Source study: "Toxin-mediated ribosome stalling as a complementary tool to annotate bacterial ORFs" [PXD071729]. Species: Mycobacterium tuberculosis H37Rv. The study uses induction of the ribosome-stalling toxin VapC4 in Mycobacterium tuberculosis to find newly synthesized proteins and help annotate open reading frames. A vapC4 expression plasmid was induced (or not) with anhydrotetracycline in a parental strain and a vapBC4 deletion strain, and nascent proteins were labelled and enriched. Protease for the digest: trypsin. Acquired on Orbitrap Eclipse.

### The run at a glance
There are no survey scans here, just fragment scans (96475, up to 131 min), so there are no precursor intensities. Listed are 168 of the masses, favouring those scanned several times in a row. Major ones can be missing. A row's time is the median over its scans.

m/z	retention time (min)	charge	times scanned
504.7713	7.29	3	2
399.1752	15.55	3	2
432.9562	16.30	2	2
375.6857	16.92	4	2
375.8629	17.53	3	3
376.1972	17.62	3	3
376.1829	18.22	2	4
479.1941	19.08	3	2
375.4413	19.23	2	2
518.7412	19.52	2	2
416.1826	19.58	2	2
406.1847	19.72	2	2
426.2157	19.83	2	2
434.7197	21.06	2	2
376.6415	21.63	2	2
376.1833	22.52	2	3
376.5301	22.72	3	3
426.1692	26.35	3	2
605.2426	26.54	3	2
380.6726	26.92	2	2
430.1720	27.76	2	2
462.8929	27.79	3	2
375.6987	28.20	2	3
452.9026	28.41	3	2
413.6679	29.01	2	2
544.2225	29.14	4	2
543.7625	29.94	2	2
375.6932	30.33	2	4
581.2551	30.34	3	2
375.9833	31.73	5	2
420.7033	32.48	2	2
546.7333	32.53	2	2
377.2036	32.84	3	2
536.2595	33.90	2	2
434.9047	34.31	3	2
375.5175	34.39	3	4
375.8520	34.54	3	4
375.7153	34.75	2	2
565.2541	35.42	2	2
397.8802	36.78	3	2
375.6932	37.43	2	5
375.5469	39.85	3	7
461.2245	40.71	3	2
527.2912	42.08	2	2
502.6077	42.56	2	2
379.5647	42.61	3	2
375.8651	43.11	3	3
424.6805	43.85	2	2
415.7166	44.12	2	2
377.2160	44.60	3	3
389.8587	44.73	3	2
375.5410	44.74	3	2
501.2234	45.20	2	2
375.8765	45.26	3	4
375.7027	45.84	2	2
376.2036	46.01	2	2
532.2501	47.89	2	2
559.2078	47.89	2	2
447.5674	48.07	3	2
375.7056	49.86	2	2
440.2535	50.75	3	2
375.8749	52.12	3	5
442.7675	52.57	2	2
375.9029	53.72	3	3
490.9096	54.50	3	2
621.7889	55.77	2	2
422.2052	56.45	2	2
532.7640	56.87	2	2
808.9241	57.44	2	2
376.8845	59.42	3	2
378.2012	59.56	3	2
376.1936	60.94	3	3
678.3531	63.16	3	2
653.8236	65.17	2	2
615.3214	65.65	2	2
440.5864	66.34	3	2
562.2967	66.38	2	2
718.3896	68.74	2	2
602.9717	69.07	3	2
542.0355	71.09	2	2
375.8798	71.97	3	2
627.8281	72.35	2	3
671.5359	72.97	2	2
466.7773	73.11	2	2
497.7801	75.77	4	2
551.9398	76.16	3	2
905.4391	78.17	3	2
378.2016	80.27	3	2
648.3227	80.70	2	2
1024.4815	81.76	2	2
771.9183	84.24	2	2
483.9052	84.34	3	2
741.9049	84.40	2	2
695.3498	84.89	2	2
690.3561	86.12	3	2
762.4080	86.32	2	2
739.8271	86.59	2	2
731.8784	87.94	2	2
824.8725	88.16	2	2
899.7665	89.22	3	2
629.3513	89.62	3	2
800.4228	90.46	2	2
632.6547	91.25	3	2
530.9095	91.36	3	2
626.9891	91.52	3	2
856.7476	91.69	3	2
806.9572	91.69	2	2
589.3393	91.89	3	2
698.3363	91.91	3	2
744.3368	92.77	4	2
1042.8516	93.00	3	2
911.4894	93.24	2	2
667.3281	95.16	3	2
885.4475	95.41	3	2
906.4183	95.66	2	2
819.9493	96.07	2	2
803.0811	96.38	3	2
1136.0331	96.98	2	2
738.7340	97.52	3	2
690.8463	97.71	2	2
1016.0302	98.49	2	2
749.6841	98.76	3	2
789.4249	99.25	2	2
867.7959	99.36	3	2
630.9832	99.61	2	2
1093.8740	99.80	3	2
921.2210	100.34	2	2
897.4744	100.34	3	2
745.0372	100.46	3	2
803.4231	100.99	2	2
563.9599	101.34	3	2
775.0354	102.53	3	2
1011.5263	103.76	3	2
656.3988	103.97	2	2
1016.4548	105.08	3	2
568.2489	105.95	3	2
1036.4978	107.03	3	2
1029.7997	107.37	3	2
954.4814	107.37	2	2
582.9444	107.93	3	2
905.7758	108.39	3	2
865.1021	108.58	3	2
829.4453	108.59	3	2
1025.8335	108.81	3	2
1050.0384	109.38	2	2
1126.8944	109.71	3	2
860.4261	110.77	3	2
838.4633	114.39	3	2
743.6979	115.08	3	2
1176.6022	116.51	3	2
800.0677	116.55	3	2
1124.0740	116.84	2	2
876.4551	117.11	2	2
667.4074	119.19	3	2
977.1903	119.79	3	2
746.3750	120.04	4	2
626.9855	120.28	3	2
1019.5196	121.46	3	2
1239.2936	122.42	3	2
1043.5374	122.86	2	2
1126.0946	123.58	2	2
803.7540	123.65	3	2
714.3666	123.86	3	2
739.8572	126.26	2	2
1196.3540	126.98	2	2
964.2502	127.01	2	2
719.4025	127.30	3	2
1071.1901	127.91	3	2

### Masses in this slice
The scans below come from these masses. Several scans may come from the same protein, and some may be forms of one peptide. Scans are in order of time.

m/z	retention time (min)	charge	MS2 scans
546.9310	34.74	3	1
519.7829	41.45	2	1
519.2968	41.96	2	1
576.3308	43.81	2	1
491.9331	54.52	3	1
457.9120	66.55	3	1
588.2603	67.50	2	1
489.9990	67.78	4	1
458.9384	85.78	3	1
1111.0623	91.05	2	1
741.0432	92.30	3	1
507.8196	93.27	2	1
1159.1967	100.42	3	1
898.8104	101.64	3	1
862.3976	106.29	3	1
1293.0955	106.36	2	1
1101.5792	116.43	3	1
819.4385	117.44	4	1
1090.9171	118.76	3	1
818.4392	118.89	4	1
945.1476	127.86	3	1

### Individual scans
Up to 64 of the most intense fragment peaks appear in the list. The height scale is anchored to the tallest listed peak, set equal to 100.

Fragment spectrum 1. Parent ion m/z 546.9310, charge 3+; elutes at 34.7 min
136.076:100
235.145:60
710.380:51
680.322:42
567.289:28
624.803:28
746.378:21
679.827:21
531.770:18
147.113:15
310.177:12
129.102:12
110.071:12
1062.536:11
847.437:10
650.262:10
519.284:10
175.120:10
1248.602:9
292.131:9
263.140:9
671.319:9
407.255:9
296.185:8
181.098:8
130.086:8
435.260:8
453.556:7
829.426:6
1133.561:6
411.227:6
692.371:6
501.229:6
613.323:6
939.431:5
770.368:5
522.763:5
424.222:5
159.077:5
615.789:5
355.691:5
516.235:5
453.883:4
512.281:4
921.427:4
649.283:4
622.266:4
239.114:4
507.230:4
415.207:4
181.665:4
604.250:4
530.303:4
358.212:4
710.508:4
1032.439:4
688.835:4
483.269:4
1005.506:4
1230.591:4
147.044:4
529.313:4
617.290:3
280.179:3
Possible identities:
* VYQN[Deamidated]AGGTHPTTTYK [99%]
Source protein: Immunogenic protein MPT64 (mpt64, P9WIN9)
Ions assigned:
- 136.076: imm Y
- 235.145: a2+
- 710.380: y6+
- 680.322: y13-NH3++
- 567.289: y11++
- 624.803: y12++
- 679.827: y13-H2O++
- 531.770: y10++
- 147.113: y1+
- 310.177: y2+
- 129.102: y1-H2O+
- 110.071: imm H
- 1062.536: y10+
- 847.437: y7+
- 1248.602: y12+
- 292.131: int YQ
- 263.140: b2+
- 130.086: y1-NH3+
- 829.426: y7-H2O+
- 1133.561: y11+
- 411.227: y3+
- 692.371: y6-H2O+
- 613.323: y5+
- 770.368: y14++
- 522.763: y10-H2O++
- 424.222: y7++
- 159.077: int GT
- 615.789: y12-H2O++
- 355.691: y6++
- 512.281: y4+
- 239.114: int TH
- 688.835: y13++
- 1005.506: y9+
- 1230.591: y12-H2O+

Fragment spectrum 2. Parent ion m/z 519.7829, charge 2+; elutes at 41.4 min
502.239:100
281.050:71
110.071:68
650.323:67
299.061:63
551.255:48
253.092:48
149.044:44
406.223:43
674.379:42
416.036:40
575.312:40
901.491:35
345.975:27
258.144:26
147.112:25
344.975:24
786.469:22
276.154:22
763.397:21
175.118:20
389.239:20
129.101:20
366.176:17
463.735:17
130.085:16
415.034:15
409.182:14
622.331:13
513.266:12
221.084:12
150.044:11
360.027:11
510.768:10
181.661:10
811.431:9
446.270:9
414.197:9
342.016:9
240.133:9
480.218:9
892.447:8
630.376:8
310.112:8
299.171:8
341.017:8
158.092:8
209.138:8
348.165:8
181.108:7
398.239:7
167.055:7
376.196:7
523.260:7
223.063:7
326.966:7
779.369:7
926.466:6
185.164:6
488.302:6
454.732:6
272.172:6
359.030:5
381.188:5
Possible identities:
* HDGVAAVIEK [99%]
Source protein: Protein PhoH2 (phoH2, O53443)
Ions assigned:
- 110.071: imm H
- 650.323: b7+
- 551.255: b6+
- 253.092: b2+
- 901.491: y9+
- 258.144: y2-H2O+
- 147.112: y1+
- 786.469: y8+
- 276.154: y2+
- 389.239: y3+
- 129.101: y1-H2O+
- 130.085: y1-NH3+
- 409.182: b4+
- 622.331: a7+
- 480.218: b5+
- 892.447: b9+
- 630.376: y6+
- 310.112: b3+
- 299.171: int GVAA
- 523.260: a6+
- 488.302: y4+
- 381.188: a4+
Probably mixed in: IDHVELSAR [z=2] - y1+ 175.118, b3+ 366.176, y4+ 446.270, y5+ 575.312, y6+ 674.379, y8+ 926.466

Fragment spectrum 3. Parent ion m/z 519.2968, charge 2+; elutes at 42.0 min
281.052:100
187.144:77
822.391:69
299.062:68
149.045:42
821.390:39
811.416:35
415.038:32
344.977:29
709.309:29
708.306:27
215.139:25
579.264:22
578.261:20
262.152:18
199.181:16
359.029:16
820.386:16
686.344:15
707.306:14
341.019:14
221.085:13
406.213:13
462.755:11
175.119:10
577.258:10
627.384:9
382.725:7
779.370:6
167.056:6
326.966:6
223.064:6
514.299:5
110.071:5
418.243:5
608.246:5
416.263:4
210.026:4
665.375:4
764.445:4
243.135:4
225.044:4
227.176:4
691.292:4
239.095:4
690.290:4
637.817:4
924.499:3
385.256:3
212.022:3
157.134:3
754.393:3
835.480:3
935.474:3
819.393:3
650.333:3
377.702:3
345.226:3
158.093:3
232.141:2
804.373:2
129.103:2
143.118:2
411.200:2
Possible identities:
* LLGGGSHALGR [90%]
Source protein: Protein PhoH2 (phoH2, O53443)
Ions assigned:
- 811.416: y9+
- 199.181: a2+
- 406.213: y9++
- 462.755: y10++
- 175.119: y1+
- 110.071: imm H
- 416.263: y4+
- 227.176: b2+
- 924.499: y10+
- 754.393: y8+
- 377.702: y8++
- 345.226: y3+
- 158.093: y1-NH3+
- 232.141: y2+

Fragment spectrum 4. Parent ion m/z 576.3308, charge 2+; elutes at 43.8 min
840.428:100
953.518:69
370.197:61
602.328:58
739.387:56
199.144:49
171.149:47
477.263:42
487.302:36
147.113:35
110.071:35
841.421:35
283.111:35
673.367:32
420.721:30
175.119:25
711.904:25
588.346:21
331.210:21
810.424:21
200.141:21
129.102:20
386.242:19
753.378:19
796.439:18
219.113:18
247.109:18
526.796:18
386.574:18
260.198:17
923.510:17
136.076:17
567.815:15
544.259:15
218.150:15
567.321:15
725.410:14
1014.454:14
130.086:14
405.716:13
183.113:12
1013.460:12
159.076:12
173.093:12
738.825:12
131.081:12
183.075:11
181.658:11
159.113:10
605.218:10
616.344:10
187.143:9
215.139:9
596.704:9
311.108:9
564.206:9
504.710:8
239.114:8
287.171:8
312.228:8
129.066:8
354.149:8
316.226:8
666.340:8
Possible identities:
* VVLTHDIAQR [99%]
Source protein: Protein PhoH2 (phoH2, O53443)
Ions assigned:
- 840.428: y7+
- 953.518: y8+
- 370.197: y6++
- 602.328: y5+
- 739.387: y6+
- 199.144: b2+
- 171.149: a2+
- 477.263: y8++
- 487.302: y4+
- 110.071: imm H
- 420.721: y7++
- 175.119: y1+
- 526.796: y9++
- 567.815: precursor-NH3++
- 567.321: precursor-H2O++
- 187.143: int LT-CO
- 215.139: int LT
- 239.114: int TH
- 312.228: b3+
Probably mixed in: QVIHGVADVGR [z=2] - y3+ 331.210, y6+ 616.344, y7+ 673.367, y8+ 810.424, y9+ 923.510

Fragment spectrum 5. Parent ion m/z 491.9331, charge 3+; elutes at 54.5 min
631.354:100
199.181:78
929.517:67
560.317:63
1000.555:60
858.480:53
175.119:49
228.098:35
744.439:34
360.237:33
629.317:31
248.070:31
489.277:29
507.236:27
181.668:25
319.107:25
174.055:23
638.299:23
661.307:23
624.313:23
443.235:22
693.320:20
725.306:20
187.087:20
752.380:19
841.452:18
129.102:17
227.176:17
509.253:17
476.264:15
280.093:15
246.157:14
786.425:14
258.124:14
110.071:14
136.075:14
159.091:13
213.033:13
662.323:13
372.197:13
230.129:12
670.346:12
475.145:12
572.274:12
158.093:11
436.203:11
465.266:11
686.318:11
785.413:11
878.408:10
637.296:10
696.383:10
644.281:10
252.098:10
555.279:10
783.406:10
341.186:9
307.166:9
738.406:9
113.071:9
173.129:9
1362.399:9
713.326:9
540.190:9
Possible identities:
* ILSC[Carbamidomethyl]AANLAAEGKR [99%]
Source protein: Protein PhoH2 (phoH2, O53443)
Ions assigned:
- 631.354: y6+
- 199.181: a2+
- 929.517: y9+
- 560.317: y5+
- 1000.555: y10+
- 858.480: y8+
- 175.119: y1+
- 744.439: y7+
- 360.237: y3+
- 248.070: int SC[Carbamidomethyl]
- 489.277: y4+
- 319.107: int SC[Carbamidomethyl]A
- 624.313: y12++
- 841.452: y8-NH3+
- 227.176: b2+
- 158.093: y1-NH3+
- 465.266: y9++
- 713.326: b7-NH3+

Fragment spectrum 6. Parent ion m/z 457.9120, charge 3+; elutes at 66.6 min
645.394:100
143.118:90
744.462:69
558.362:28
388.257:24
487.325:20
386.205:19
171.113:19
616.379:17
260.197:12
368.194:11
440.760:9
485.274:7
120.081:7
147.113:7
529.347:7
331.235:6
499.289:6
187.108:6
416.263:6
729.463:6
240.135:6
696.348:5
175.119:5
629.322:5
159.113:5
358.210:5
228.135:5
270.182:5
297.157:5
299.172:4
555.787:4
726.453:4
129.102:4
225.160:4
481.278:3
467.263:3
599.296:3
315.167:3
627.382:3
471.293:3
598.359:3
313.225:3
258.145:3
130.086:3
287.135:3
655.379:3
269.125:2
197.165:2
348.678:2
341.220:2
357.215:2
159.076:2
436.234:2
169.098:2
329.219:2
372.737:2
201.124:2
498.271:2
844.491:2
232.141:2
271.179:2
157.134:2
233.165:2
Possible identities:
* LFDDLRLEHGR as its M+1 isotope [85%]
* none of these [15%]
Source protein: Protein PhoH2 (phoH2, O53443)
Ions assigned:
- 440.760: y7++
- 120.081: imm F
- 175.119: y1+
- 629.322: y10++
- 555.787: y9++
- 498.271: y8++
- 232.141: y2+
- 233.165: a2+

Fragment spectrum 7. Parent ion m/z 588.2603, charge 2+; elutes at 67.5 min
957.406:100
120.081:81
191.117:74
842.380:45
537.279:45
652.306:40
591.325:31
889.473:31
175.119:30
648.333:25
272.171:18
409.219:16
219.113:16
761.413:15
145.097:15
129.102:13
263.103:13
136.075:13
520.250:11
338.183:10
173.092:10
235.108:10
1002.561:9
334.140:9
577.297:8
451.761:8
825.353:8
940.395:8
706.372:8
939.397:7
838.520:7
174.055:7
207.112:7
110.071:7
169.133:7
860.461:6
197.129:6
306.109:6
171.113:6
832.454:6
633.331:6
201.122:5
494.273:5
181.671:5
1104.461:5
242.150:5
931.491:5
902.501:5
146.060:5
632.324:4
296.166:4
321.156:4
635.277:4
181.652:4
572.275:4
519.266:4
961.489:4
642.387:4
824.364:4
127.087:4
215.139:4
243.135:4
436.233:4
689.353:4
Possible identities:
* AFDW[Trp->Kynurenin]DQAYR [90%]
Source protein: Immunogenic protein MPT64 (mpt64, P9WIN9)
Ions assigned:
- 957.406: y7+
- 120.081: imm F
- 191.117: a2+
- 842.380: y6+
- 537.279: y4+
- 652.306: y5+
- 175.119: y1+
- 409.219: y3+
- 219.113: b2+
- 263.103: int FD
- 136.075: imm Y
- 520.250: y4-NH3+
- 338.183: y2+
- 235.108: int AY
- 334.140: b3+
- 825.353: y6-NH3+
- 940.395: y7-H2O+ M+1
- 939.397: y7-H2O+
- 207.112: int AY-CO
- 306.109: int DW[Trp->Kynurenin]
- 321.156: y2-NH3+
- 635.277: y5-NH3+
- 519.266: y4-H2O+
- 824.364: y6-H2O+

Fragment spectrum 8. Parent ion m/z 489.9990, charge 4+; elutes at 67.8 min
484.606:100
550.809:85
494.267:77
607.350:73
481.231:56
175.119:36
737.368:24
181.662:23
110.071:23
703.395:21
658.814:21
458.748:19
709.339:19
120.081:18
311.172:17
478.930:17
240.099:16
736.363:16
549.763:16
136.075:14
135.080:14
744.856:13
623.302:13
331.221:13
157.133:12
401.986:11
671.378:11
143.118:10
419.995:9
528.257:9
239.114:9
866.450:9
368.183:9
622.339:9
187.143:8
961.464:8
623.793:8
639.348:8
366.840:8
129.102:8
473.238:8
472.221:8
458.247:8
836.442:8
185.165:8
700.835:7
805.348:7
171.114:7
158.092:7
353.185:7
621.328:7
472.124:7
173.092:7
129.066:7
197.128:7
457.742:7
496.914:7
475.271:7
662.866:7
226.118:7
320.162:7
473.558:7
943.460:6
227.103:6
Possible identities:
* QGAVLATAFHPEMTGDRR [99%]
Source protein: Pyridoxal 5'-phosphate synthase subunit PdxT (pdxT, P9WII7)
Ions assigned:
- 481.231: y8++
- 175.119: y1+
- 110.071: imm H
- 658.814: y11++
- 709.339: y12++
- 120.081: imm F
- 240.099: b3-NH3+
- 549.763: y9++
- 744.856: y13++
- 623.302: y10++
- 331.221: y2+
- 239.114: b3-H2O+
- 368.183: y6++
- 961.464: y8+
- 366.840: y9+++
- 472.221: y8-H2O++
- 700.835: y12-NH3++
- 158.092: a2+
- 496.914: y13+++
- 320.162: int TAF
- 943.460: y8-H2O+

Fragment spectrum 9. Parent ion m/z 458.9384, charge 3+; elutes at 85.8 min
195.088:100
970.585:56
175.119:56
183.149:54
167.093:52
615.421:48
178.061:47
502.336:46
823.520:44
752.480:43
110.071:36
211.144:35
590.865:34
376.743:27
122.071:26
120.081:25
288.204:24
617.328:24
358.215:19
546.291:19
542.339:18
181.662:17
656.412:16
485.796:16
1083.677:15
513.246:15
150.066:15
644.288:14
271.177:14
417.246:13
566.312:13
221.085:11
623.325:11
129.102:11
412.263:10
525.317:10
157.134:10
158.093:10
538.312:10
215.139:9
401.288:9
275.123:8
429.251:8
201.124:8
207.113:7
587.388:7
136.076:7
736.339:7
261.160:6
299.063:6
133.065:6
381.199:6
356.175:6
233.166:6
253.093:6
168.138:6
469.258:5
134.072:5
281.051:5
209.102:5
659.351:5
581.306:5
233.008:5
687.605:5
Possible identities:
* GHPLFAHITLLR [99%]
Source protein: Protein PhoH2 (phoH2, O53443)
Ions assigned:
- 195.088: b2+
- 970.585: y8+
- 175.119: y1+
- 183.149: int PL-CO
- 167.093: a2+
- 615.421: y5+
- 502.336: y4+
- 823.520: y7+
- 752.480: y6+
- 110.071: imm H
- 211.144: int PL
- 590.865: y10++
- 376.743: y6++
- 120.081: imm F
- 288.204: y2+
- 358.215: int PLF
- 542.339: y9++
- 485.796: y8++
- 1083.677: y9+
- 271.177: y2-NH3+
- 566.312: int PLFAH
- 412.263: y7++
- 158.093: y1-NH3+
- 215.139: int IT
- 401.288: y3+
- 429.251: int PLFA
- 356.175: int FAH
- 469.258: int LFAH
- 209.102: int AH
Probably mixed in: FLHDMLAEELR [z=3] - b2+ 261.160, y3+ 417.246, b4+ 513.246, y4+ 546.291, y5+ 617.328, b5+ 644.288

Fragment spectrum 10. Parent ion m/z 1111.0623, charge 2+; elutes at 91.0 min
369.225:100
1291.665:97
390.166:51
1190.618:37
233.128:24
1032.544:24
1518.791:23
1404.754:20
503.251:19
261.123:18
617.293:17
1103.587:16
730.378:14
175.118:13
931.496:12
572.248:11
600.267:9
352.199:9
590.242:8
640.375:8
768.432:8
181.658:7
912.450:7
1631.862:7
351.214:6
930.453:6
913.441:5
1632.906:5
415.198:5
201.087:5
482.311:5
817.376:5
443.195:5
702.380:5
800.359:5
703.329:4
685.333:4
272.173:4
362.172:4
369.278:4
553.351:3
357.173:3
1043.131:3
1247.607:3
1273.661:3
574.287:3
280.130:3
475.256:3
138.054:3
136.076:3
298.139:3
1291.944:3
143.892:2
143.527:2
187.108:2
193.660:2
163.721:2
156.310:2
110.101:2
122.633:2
Possible identities:
* EAPYELNITSATYQSAIPPR [99%]
Source protein: Immunogenic protein MPT64 (mpt64, P9WIN9)
Ions assigned:
- 369.225: y3+
- 1291.665: y12+
- 390.166: int PYE
- 1190.618: y11+
- 233.128: int PY-CO
- 1032.544: y9+
- 1518.791: y14+
- 1404.754: y13+
- 503.251: int PYEL
- 261.123: int PY
- 617.293: int PYELN
- 1103.587: y10+
- 730.378: int PYELNI
- 175.118: y1+
- 931.496: y8+
- 352.199: y3-NH3+
- 590.242: b5+
- 640.375: y6+
- 768.432: y7+
- 912.450: b8-H2O+
- 1631.862: y15+
- 351.214: y3-H2O+
- 930.453: b8+
- 913.441: b8-NH3+
- 201.087: b2+
- 482.311: y4+
- 817.376: b7+
- 443.195: b4-H2O+
- 800.359: b7-NH3+
- 703.329: b6+
- 272.173: y2+
- 553.351: y5+
- 1273.661: y12-H2O+
- 280.130: b3-H2O+
- 136.076: imm Y
- 298.139: b3+

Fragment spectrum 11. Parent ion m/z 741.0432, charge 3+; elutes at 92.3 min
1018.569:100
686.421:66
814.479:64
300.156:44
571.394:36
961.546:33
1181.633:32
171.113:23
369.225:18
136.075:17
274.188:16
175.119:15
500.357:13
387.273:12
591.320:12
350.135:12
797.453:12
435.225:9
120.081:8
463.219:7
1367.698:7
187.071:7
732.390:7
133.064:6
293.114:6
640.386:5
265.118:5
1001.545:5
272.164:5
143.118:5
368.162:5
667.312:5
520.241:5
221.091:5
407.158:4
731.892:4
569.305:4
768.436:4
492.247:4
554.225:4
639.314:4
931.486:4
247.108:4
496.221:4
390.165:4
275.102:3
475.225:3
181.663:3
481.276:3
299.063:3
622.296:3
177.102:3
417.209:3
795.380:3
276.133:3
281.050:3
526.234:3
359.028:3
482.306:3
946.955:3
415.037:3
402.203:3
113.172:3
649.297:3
Same neutral mass as scan 10, at another charge. Shared peaks include that scan's y1+, y3+, y4+, y6+, y7+ and y8+.
Possible identities:
* EAPYELNITSATYQSAIPPR [90%]
Source protein: Immunogenic protein MPT64 (mpt64, P9WIN9)
Ions assigned:
- 369.225: y3+
- 136.075: imm Y
- 175.119: y1+
- 640.386: y6+
- 768.436: y7+
- 931.486: y8+
- 482.306: y4+

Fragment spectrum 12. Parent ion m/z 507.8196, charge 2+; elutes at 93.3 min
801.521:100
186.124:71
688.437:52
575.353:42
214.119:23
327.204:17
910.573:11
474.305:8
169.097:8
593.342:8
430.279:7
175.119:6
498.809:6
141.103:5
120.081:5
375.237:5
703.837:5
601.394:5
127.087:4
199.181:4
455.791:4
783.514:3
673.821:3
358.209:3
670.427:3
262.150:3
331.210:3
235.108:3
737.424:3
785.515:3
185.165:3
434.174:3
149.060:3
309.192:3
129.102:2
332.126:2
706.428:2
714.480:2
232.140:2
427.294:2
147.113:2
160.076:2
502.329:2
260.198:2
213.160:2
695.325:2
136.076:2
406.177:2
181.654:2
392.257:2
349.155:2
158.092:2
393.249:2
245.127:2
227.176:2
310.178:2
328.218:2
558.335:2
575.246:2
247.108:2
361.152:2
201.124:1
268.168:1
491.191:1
Possible identities:
* NVLLTVLSR [99%]
Source protein: Protein PhoH2 (phoH2, O53443)
Ions assigned:
- 801.521: y7+
- 186.124: a2+
- 688.437: y6+
- 575.353: y5+
- 214.119: b2+
- 327.204: b3+
- 474.305: y4+
- 175.119: y1+
- 498.809: precursor-H2O++
- 375.237: y3+
- 199.181: int LL-CO
- 783.514: y7-H2O+
- 358.209: y3-NH3+
- 670.427: y6-H2O+
- 262.150: y2+
- 185.165: int VL-CO
- 309.192: b3-H2O+
- 427.294: int VLLT
- 213.160: int VL
- 392.257: y7-H2O++
- 158.092: y1-NH3+
- 245.127: y2-NH3+
- 227.176: int LL
- 310.178: b3-NH3+
- 201.124: int TV

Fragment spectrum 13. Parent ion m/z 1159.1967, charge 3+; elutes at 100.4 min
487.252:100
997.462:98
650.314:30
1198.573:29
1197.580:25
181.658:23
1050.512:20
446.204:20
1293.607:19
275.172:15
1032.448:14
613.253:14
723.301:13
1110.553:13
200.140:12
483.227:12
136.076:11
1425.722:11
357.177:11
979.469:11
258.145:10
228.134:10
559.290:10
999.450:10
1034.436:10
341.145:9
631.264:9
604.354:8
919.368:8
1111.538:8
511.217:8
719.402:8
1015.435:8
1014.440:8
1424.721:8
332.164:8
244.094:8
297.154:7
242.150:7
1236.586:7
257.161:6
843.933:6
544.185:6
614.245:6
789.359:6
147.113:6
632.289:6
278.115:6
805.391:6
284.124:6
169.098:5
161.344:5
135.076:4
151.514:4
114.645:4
Possible identities:
* GTDTGQAC[Carbamidomethyl]QIQM[Oxidation]ADPAYNINISLPSYYPDQK [80%]
* GTDTGQAC[Carbamidomethyl]QIQMSDPAYNINISLPSYYPDQK [10%]
Another sequence also explains some of the peaks.
Ions assigned for the first candidate:
- 487.252: y4+
- 997.462: y8+
- 650.314: y5+
- 1197.580: y10+
- 446.204: int PAYN
- 275.172: y2+
- 1032.448: b10+
- 613.253: b7-H2O+
- 723.301: int PSYYPD
- 1110.553: y9+
- 200.140: int NI-CO
- 136.076: imm Y
- 1425.722: y12+ M+1
- 979.469: y8-H2O+
- 258.145: y2-NH3+
- 228.134: int NI
- 559.290: int PAYNI
- 341.145: int PDQ
- 631.264: b7+
- 919.368: b9+
- 511.217: int PSYY
- 1015.435: b10-H2O+ M+1
- 1014.440: b10-H2O+
- 1424.721: y12+
- 332.164: int PAY
- 244.094: int DQ
- 242.150: int QI
- 257.161: y2-H2O+
- 614.245: b7-NH3+
- 147.113: y1+
- 278.115: int YN
- 284.124: int ADP
- 169.098: int PA

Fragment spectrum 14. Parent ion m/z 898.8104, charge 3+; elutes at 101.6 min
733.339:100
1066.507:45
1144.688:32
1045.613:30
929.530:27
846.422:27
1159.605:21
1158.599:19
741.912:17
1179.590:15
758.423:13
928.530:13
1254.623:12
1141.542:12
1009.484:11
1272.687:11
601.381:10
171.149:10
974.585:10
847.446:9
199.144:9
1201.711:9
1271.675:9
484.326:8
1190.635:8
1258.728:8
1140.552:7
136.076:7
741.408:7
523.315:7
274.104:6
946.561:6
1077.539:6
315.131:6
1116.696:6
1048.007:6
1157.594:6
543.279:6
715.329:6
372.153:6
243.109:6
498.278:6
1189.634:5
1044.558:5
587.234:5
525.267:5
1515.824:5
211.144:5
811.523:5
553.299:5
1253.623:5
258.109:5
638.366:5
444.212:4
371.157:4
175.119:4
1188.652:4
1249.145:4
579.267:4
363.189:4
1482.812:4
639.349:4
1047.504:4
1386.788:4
Possible identities:
* VVVFRPLYAVGGQELGYLPGSESEK [99%]
Source protein: Protein PhoH2 (phoH2, O53443)
Ions assigned:
- 733.339: y7+
- 1066.507: y10+
- 1144.688: b10+
- 1045.613: b9+
- 846.422: y8+
- 1179.590: y11+
- 758.423: b14++
- 1009.484: y9+
- 601.381: b5+
- 171.149: a2+
- 974.585: b8+
- 199.144: b2+
- 1201.711: b11+
- 1258.728: b12+
- 136.076: imm Y
- 523.315: b9++
- 274.104: int GSE
- 1116.696: a10+
- 715.329: y7-H2O+
- 372.153: int GGQE
- 243.109: int GGQ
- 587.234: int PGSESE
- 1515.824: b14+
- 211.144: int PL
- 811.523: b7+
- 258.109: int QE
- 371.157: int PGSE
- 579.267: y5+
- 363.189: y3+
- 1386.788: b13+
Probably mixed in: AENPLINDPFAEPLVR [z=2] - y1+ 175.119, b3+ 315.131, y4+ 484.326, b5+ 525.267, y8+ 928.530, y10+ 1157.594

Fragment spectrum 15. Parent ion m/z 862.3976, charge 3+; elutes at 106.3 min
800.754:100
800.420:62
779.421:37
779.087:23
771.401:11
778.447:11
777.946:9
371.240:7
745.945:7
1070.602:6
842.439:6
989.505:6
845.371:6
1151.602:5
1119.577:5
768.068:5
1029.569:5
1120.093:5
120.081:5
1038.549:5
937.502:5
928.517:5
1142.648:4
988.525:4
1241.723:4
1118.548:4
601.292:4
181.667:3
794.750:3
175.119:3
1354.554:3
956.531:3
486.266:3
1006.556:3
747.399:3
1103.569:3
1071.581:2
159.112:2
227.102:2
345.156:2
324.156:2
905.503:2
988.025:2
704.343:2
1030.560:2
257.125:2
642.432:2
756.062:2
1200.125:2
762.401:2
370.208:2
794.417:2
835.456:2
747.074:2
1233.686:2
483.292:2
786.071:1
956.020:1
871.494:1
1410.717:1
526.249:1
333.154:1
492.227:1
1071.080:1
Possible identities:
* NAFGSQVDSFEGDIEFAGLDDPVR [90%]
Source protein: Pyridoxal 5'-phosphate synthase subunit PdxT (pdxT, P9WII7)
Ions assigned:
- 771.401: y7+
- 371.240: y3+
- 842.439: y8+
- 989.505: y9+
- 120.081: imm F
- 1118.548: y10+
- 601.292: y5+
- 175.119: y1+
- 1354.554: b13+
- 486.266: y4+
- 704.343: b7+
- 333.154: b3+

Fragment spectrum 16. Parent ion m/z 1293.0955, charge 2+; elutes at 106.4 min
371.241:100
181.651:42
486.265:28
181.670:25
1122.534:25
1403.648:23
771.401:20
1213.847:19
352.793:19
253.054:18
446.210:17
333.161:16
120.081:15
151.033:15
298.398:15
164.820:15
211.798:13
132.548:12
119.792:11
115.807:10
The same neutral mass as scan 15, at another charge and at about the same time. Shared peaks include that scan's b3+, y3+, y4+ and y7+.
Possible identities:
* NAFGSQVDSFEGDIEFAGLDDPVR [60%]
* none of these [40%]
Source protein: Pyridoxal 5'-phosphate synthase subunit PdxT (pdxT, P9WII7), if the peptide is right
Ions assigned:
- 371.241: y3+
- 486.265: y4+
- 771.401: y7+
- 333.161: b3+
- 120.081: imm F

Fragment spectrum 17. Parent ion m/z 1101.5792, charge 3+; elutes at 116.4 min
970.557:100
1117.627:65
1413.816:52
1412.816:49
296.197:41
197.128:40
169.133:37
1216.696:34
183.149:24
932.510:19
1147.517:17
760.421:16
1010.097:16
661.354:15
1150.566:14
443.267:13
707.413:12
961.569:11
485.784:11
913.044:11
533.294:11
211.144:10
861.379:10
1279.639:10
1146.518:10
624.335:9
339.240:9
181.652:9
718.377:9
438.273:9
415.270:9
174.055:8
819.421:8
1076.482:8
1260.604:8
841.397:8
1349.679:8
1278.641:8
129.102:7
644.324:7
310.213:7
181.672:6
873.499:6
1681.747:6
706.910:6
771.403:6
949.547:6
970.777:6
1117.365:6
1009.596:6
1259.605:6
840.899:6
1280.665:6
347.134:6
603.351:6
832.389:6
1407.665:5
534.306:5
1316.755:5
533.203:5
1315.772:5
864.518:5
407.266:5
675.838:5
Possible identities:
* KPITYDTLW[Dioxidation]QADTDPLPVVFPIVQGELSK [90%]
Source protein: Immunogenic protein MPT64 (mpt64, P9WIN9)
Ions assigned:
- 970.557: y9+
- 1117.627: y10+
- 1413.816: y13+ M+1
- 1412.816: y13+
- 296.197: int PVV
- 197.128: int PV
- 169.133: int PV-CO
- 1216.696: y11+
- 183.149: int PI-CO
- 932.510: b8+
- 760.421: y7+
- 661.354: y6+
- 443.267: int PVVF
- 485.784: y9++
- 533.294: y5+
- 211.144: int PI
- 1279.639: b10+ M+1
- 624.335: int PIVQGE
- 339.240: b3+
- 718.377: b6+
- 438.273: int PIVQ
- 819.421: b7+
- 841.397: b14++ M+1
- 1349.679: b11+
- 1278.641: b10+
- 129.102: y1-H2O+
- 644.324: y6-NH3+
- 310.213: int LPV
- 873.499: y8+
- 706.910: y13++
- 840.899: b14++
- 347.134: int W[Dioxidation]Q
- 603.351: b5+
- 533.203: int W[Dioxidation]QAD
- 1315.772: y12+
- 407.266: int PLPV

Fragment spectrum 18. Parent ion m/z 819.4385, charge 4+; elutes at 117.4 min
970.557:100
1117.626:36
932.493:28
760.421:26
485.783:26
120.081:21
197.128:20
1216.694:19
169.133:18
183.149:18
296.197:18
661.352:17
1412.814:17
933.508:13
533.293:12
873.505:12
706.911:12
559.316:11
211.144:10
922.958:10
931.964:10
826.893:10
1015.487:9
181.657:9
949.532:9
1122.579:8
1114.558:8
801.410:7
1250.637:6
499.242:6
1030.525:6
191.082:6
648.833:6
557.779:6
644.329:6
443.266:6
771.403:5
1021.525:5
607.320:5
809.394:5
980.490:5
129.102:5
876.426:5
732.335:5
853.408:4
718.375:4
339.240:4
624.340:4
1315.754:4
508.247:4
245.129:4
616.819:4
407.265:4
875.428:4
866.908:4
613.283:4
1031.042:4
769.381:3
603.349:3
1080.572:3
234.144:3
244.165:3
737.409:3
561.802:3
Against scan 17, the neutral mass is about 27.99 Da lighter. The peaks in common include scan 17's y8+, y9+, y9++, y10+, y11+, y12+, y13+ and y13++. Moved by the same mass, divided by the ion's charge: scan 17's b10+ to 1250.637, b14++ to 826.893.
Possible identities:
* KPITYDTLW[Trp->Kynurenin]QADTDPLPVVFPIVQGELSK [90%]
Source protein: Immunogenic protein MPT64 (mpt64, P9WIN9)
Ions assigned:
- 970.557: y9+
- 1117.626: y10+
- 760.421: y7+
- 485.783: y9++
- 120.081: imm F
- 197.128: int PV
- 1216.694: y11+
- 169.133: int PV-CO
- 183.149: int PI-CO
- 296.197: int PVV
- 661.352: y6+
- 1412.814: y13+
- 533.293: y5+
- 873.505: y8+
- 706.911: y13++
- 559.316: y10++
- 211.144: int PI
- 922.958: b16-H2O++
- 931.964: b16++
- 826.893: b14++
- 1122.579: b9+
- 801.410: b7-H2O+
- 1250.637: b10+
- 644.329: y6-NH3+
- 443.266: int PVVF
- 980.490: b17++
- 129.102: y1-H2O+
- 718.375: b6+
- 339.240: b3+
- 1315.754: y12+
- 245.129: int FP
- 616.819: b10-H2O++
- 407.265: int PLPV
- 875.428: b15++
- 866.908: b15-NH3++
- 769.381: b13++
- 603.349: b5+
- 234.144: y2+
- 561.802: b9++

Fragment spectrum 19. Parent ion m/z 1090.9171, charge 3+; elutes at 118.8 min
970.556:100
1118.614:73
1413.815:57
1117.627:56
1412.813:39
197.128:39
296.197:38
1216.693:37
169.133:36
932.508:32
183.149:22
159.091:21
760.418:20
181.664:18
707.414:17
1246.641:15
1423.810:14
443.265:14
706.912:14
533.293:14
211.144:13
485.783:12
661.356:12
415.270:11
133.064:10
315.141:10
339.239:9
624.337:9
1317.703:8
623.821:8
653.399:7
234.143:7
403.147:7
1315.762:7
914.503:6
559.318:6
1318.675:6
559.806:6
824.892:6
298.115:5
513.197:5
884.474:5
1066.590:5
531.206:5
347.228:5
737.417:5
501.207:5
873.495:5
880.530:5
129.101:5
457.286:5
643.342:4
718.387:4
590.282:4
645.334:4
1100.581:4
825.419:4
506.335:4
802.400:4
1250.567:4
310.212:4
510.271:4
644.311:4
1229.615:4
Compared with scan 18, this peptide measures about 4.00 Da lighter. Recurring here: scan 18's y9+, y9++, y10+, y10++, y11+, y12+, y13+ and y13++. Moved by the same mass, divided by the ion's charge: scan 18's b9++ to 559.806, b10+ to 1246.641, b14++ to 824.892.
Possible identities:
* KPITYDTLWQADTDPLPVVFPIVQGELSK [99%]
Source protein: Immunogenic protein MPT64 (mpt64, P9WIN9)
Ions assigned:
- 970.556: y9+
- 1413.815: y13+ M+1
- 1117.627: y10+
- 1412.813: y13+
- 197.128: int PV
- 296.197: int PVV
- 1216.693: y11+
- 169.133: int PV-CO
- 932.508: b8+
- 183.149: int PI-CO
- 159.091: imm W
- 760.418: y7+
- 707.414: y13++ M+1
- 1246.641: b10+
- 443.265: int PVVF
- 706.912: y13++
- 533.293: y5+
- 211.144: int PI
- 485.783: y9++
- 661.356: y6+
- 339.239: b3+
- 624.337: int PIVQGE
- 623.821: b10++
- 653.399: int PLPVVF
- 234.143: y2+
- 403.147: int ADTD
- 1315.762: y12+
- 914.503: b8-H2O+
- 559.318: y10++
- 559.806: b9++
- 824.892: b14++
- 347.228: y3+
- 501.207: int WQAD
- 873.495: y8+
- 129.101: y1-H2O+
- 643.342: y6-H2O+
- 590.282: int PITYD
- 1100.581: b9-H2O+
- 506.335: int PLPVV
- 802.400: b7-NH3+
- 310.212: int LPV
- 1229.615: b10-NH3+

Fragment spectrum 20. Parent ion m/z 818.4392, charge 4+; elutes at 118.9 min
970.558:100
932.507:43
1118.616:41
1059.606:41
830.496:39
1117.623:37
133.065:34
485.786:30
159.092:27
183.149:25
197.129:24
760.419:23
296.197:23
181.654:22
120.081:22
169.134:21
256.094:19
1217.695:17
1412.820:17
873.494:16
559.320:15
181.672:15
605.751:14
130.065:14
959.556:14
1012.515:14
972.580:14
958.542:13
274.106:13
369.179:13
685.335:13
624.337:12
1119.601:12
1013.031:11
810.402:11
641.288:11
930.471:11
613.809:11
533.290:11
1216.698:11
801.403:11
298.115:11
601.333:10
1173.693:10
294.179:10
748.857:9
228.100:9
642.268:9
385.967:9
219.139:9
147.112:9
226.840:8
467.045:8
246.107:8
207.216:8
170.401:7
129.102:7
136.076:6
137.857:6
The same neutral mass as scan 19, at another charge and at about the same time. Shared peaks include that scan's y7+, y8+, y9+, y9++, y10+, y10++, y11+ and y13+.
Possible identities:
* KPITYDTLWQADTDPLPVVFPIVQGELSK [90%]
Source protein: Immunogenic protein MPT64 (mpt64, P9WIN9)
Ions assigned:
- 970.558: y9+
- 932.507: b8+
- 1117.623: y10+
- 485.786: y9++
- 159.092: imm W
- 760.419: y7+
- 296.197: int PVV
- 120.081: imm F
- 1412.820: y13+
- 873.494: y8+
- 559.320: y10++
- 624.337: int PIVQGE
- 1013.031: y19++
- 533.290: y5+
- 1216.698: y11+
- 801.403: b7-H2O+
- 147.112: y1+
- 129.102: y1-H2O+
- 136.076: imm Y

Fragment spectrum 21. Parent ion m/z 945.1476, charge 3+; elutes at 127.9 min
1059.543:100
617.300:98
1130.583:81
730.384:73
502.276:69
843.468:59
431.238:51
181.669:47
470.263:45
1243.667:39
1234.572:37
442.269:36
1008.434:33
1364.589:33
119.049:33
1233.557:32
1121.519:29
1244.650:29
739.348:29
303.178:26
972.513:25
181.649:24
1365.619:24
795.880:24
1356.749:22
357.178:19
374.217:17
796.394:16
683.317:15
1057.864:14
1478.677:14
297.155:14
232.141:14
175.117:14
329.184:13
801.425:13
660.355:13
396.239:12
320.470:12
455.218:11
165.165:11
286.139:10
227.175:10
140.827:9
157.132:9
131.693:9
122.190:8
Possible identities:
* LADGLPAYGSC[Carbamidomethyl]AGMILLASEILDAGAAGR [99%]
Source protein: Pyridoxal 5'-phosphate synthase subunit PdxT (pdxT, P9WII7)
Ions assigned:
- 1059.543: y11+
- 617.300: y7+
- 1130.583: y12+
- 730.384: y8+
- 502.276: y6+
- 843.468: y9+
- 431.238: y5+
- 470.263: b5+
- 1243.667: y13+
- 442.269: a5+
- 1364.589: b14+
- 1233.557: b13+
- 303.178: y3+
- 972.513: y10+
- 1356.749: y14+
- 357.178: b4+
- 374.217: y4+
- 232.141: y2+
- 175.117: y1+
- 329.184: a4+
- 801.425: b8+
- 286.139: int DGL
- 227.175: int IL
- 157.132: a2+

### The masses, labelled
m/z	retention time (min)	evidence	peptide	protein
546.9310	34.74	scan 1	VYQN[Deamidated]AGGTHPTTTYK	mpt64
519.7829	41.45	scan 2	HDGVAAVIEK	phoH2
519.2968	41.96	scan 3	LLGGGSHALGR	phoH2
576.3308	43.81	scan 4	VVLTHDIAQR	phoH2
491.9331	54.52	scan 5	ILSC[Carbamidomethyl]AANLAAEGKR	phoH2
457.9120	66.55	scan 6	LFDDLRLEHGR as its M+1 isotope	phoH2
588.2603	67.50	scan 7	AFDW[Trp->Kynurenin]DQAYR	mpt64
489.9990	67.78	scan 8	QGAVLATAFHPEMTGDRR	pdxT
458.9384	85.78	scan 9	GHPLFAHITLLR	phoH2
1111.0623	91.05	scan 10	EAPYELNITSATYQSAIPPR	mpt64
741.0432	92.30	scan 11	EAPYELNITSATYQSAIPPR	mpt64
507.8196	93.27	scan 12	NVLLTVLSR	phoH2
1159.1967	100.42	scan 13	GTDTGQAC[Carbamidomethyl]QIQM[Oxidation]ADPAYNINISLPSYYPDQK (uncertain)	-
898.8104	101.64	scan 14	VVVFRPLYAVGGQELGYLPGSESEK	phoH2
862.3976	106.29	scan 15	NAFGSQVDSFEGDIEFAGLDDPVR	pdxT
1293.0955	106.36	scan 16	NAFGSQVDSFEGDIEFAGLDDPVR (uncertain)	pdxT, if the peptide is right
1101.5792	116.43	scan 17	KPITYDTLW[Dioxidation]QADTDPLPVVFPIVQGELSK	mpt64
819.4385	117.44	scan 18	KPITYDTLW[Trp->Kynurenin]QADTDPLPVVFPIVQGELSK	mpt64
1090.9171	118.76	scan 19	KPITYDTLWQADTDPLPVVFPIVQGELSK	mpt64
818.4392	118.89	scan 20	KPITYDTLWQADTDPLPVVFPIVQGELSK	mpt64
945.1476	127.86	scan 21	LADGLPAYGSC[Carbamidomethyl]AGMILLASEILDAGAAGR	pdxT

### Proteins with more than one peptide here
- Scans 1, 7, 10, 11, 17, 18, 19 and 20: 4 peptides of Immunogenic protein MPT64 (mpt64, P9WIN9). These scans cover residues 88-107 and 116-168 of its 228 residues.
- Scans 2, 3, 4, 5, 6, 9, 12 and 14: 8 peptides of Protein PhoH2 (phoH2, O53443). These scans cover residues 58-68, 107-120, 192-202, 274-298, 357-365, 372-381, 389-398 and 401-412 of its 433 residues.
- Scans 8, 15 and 21: 3 peptides of Pyridoxal 5'-phosphate synthase subunit PdxT (pdxT, P9WII7). These scans cover residues 71-99, 114-137 and 168-185 of its 198 residues. Scan 16 may belong here too.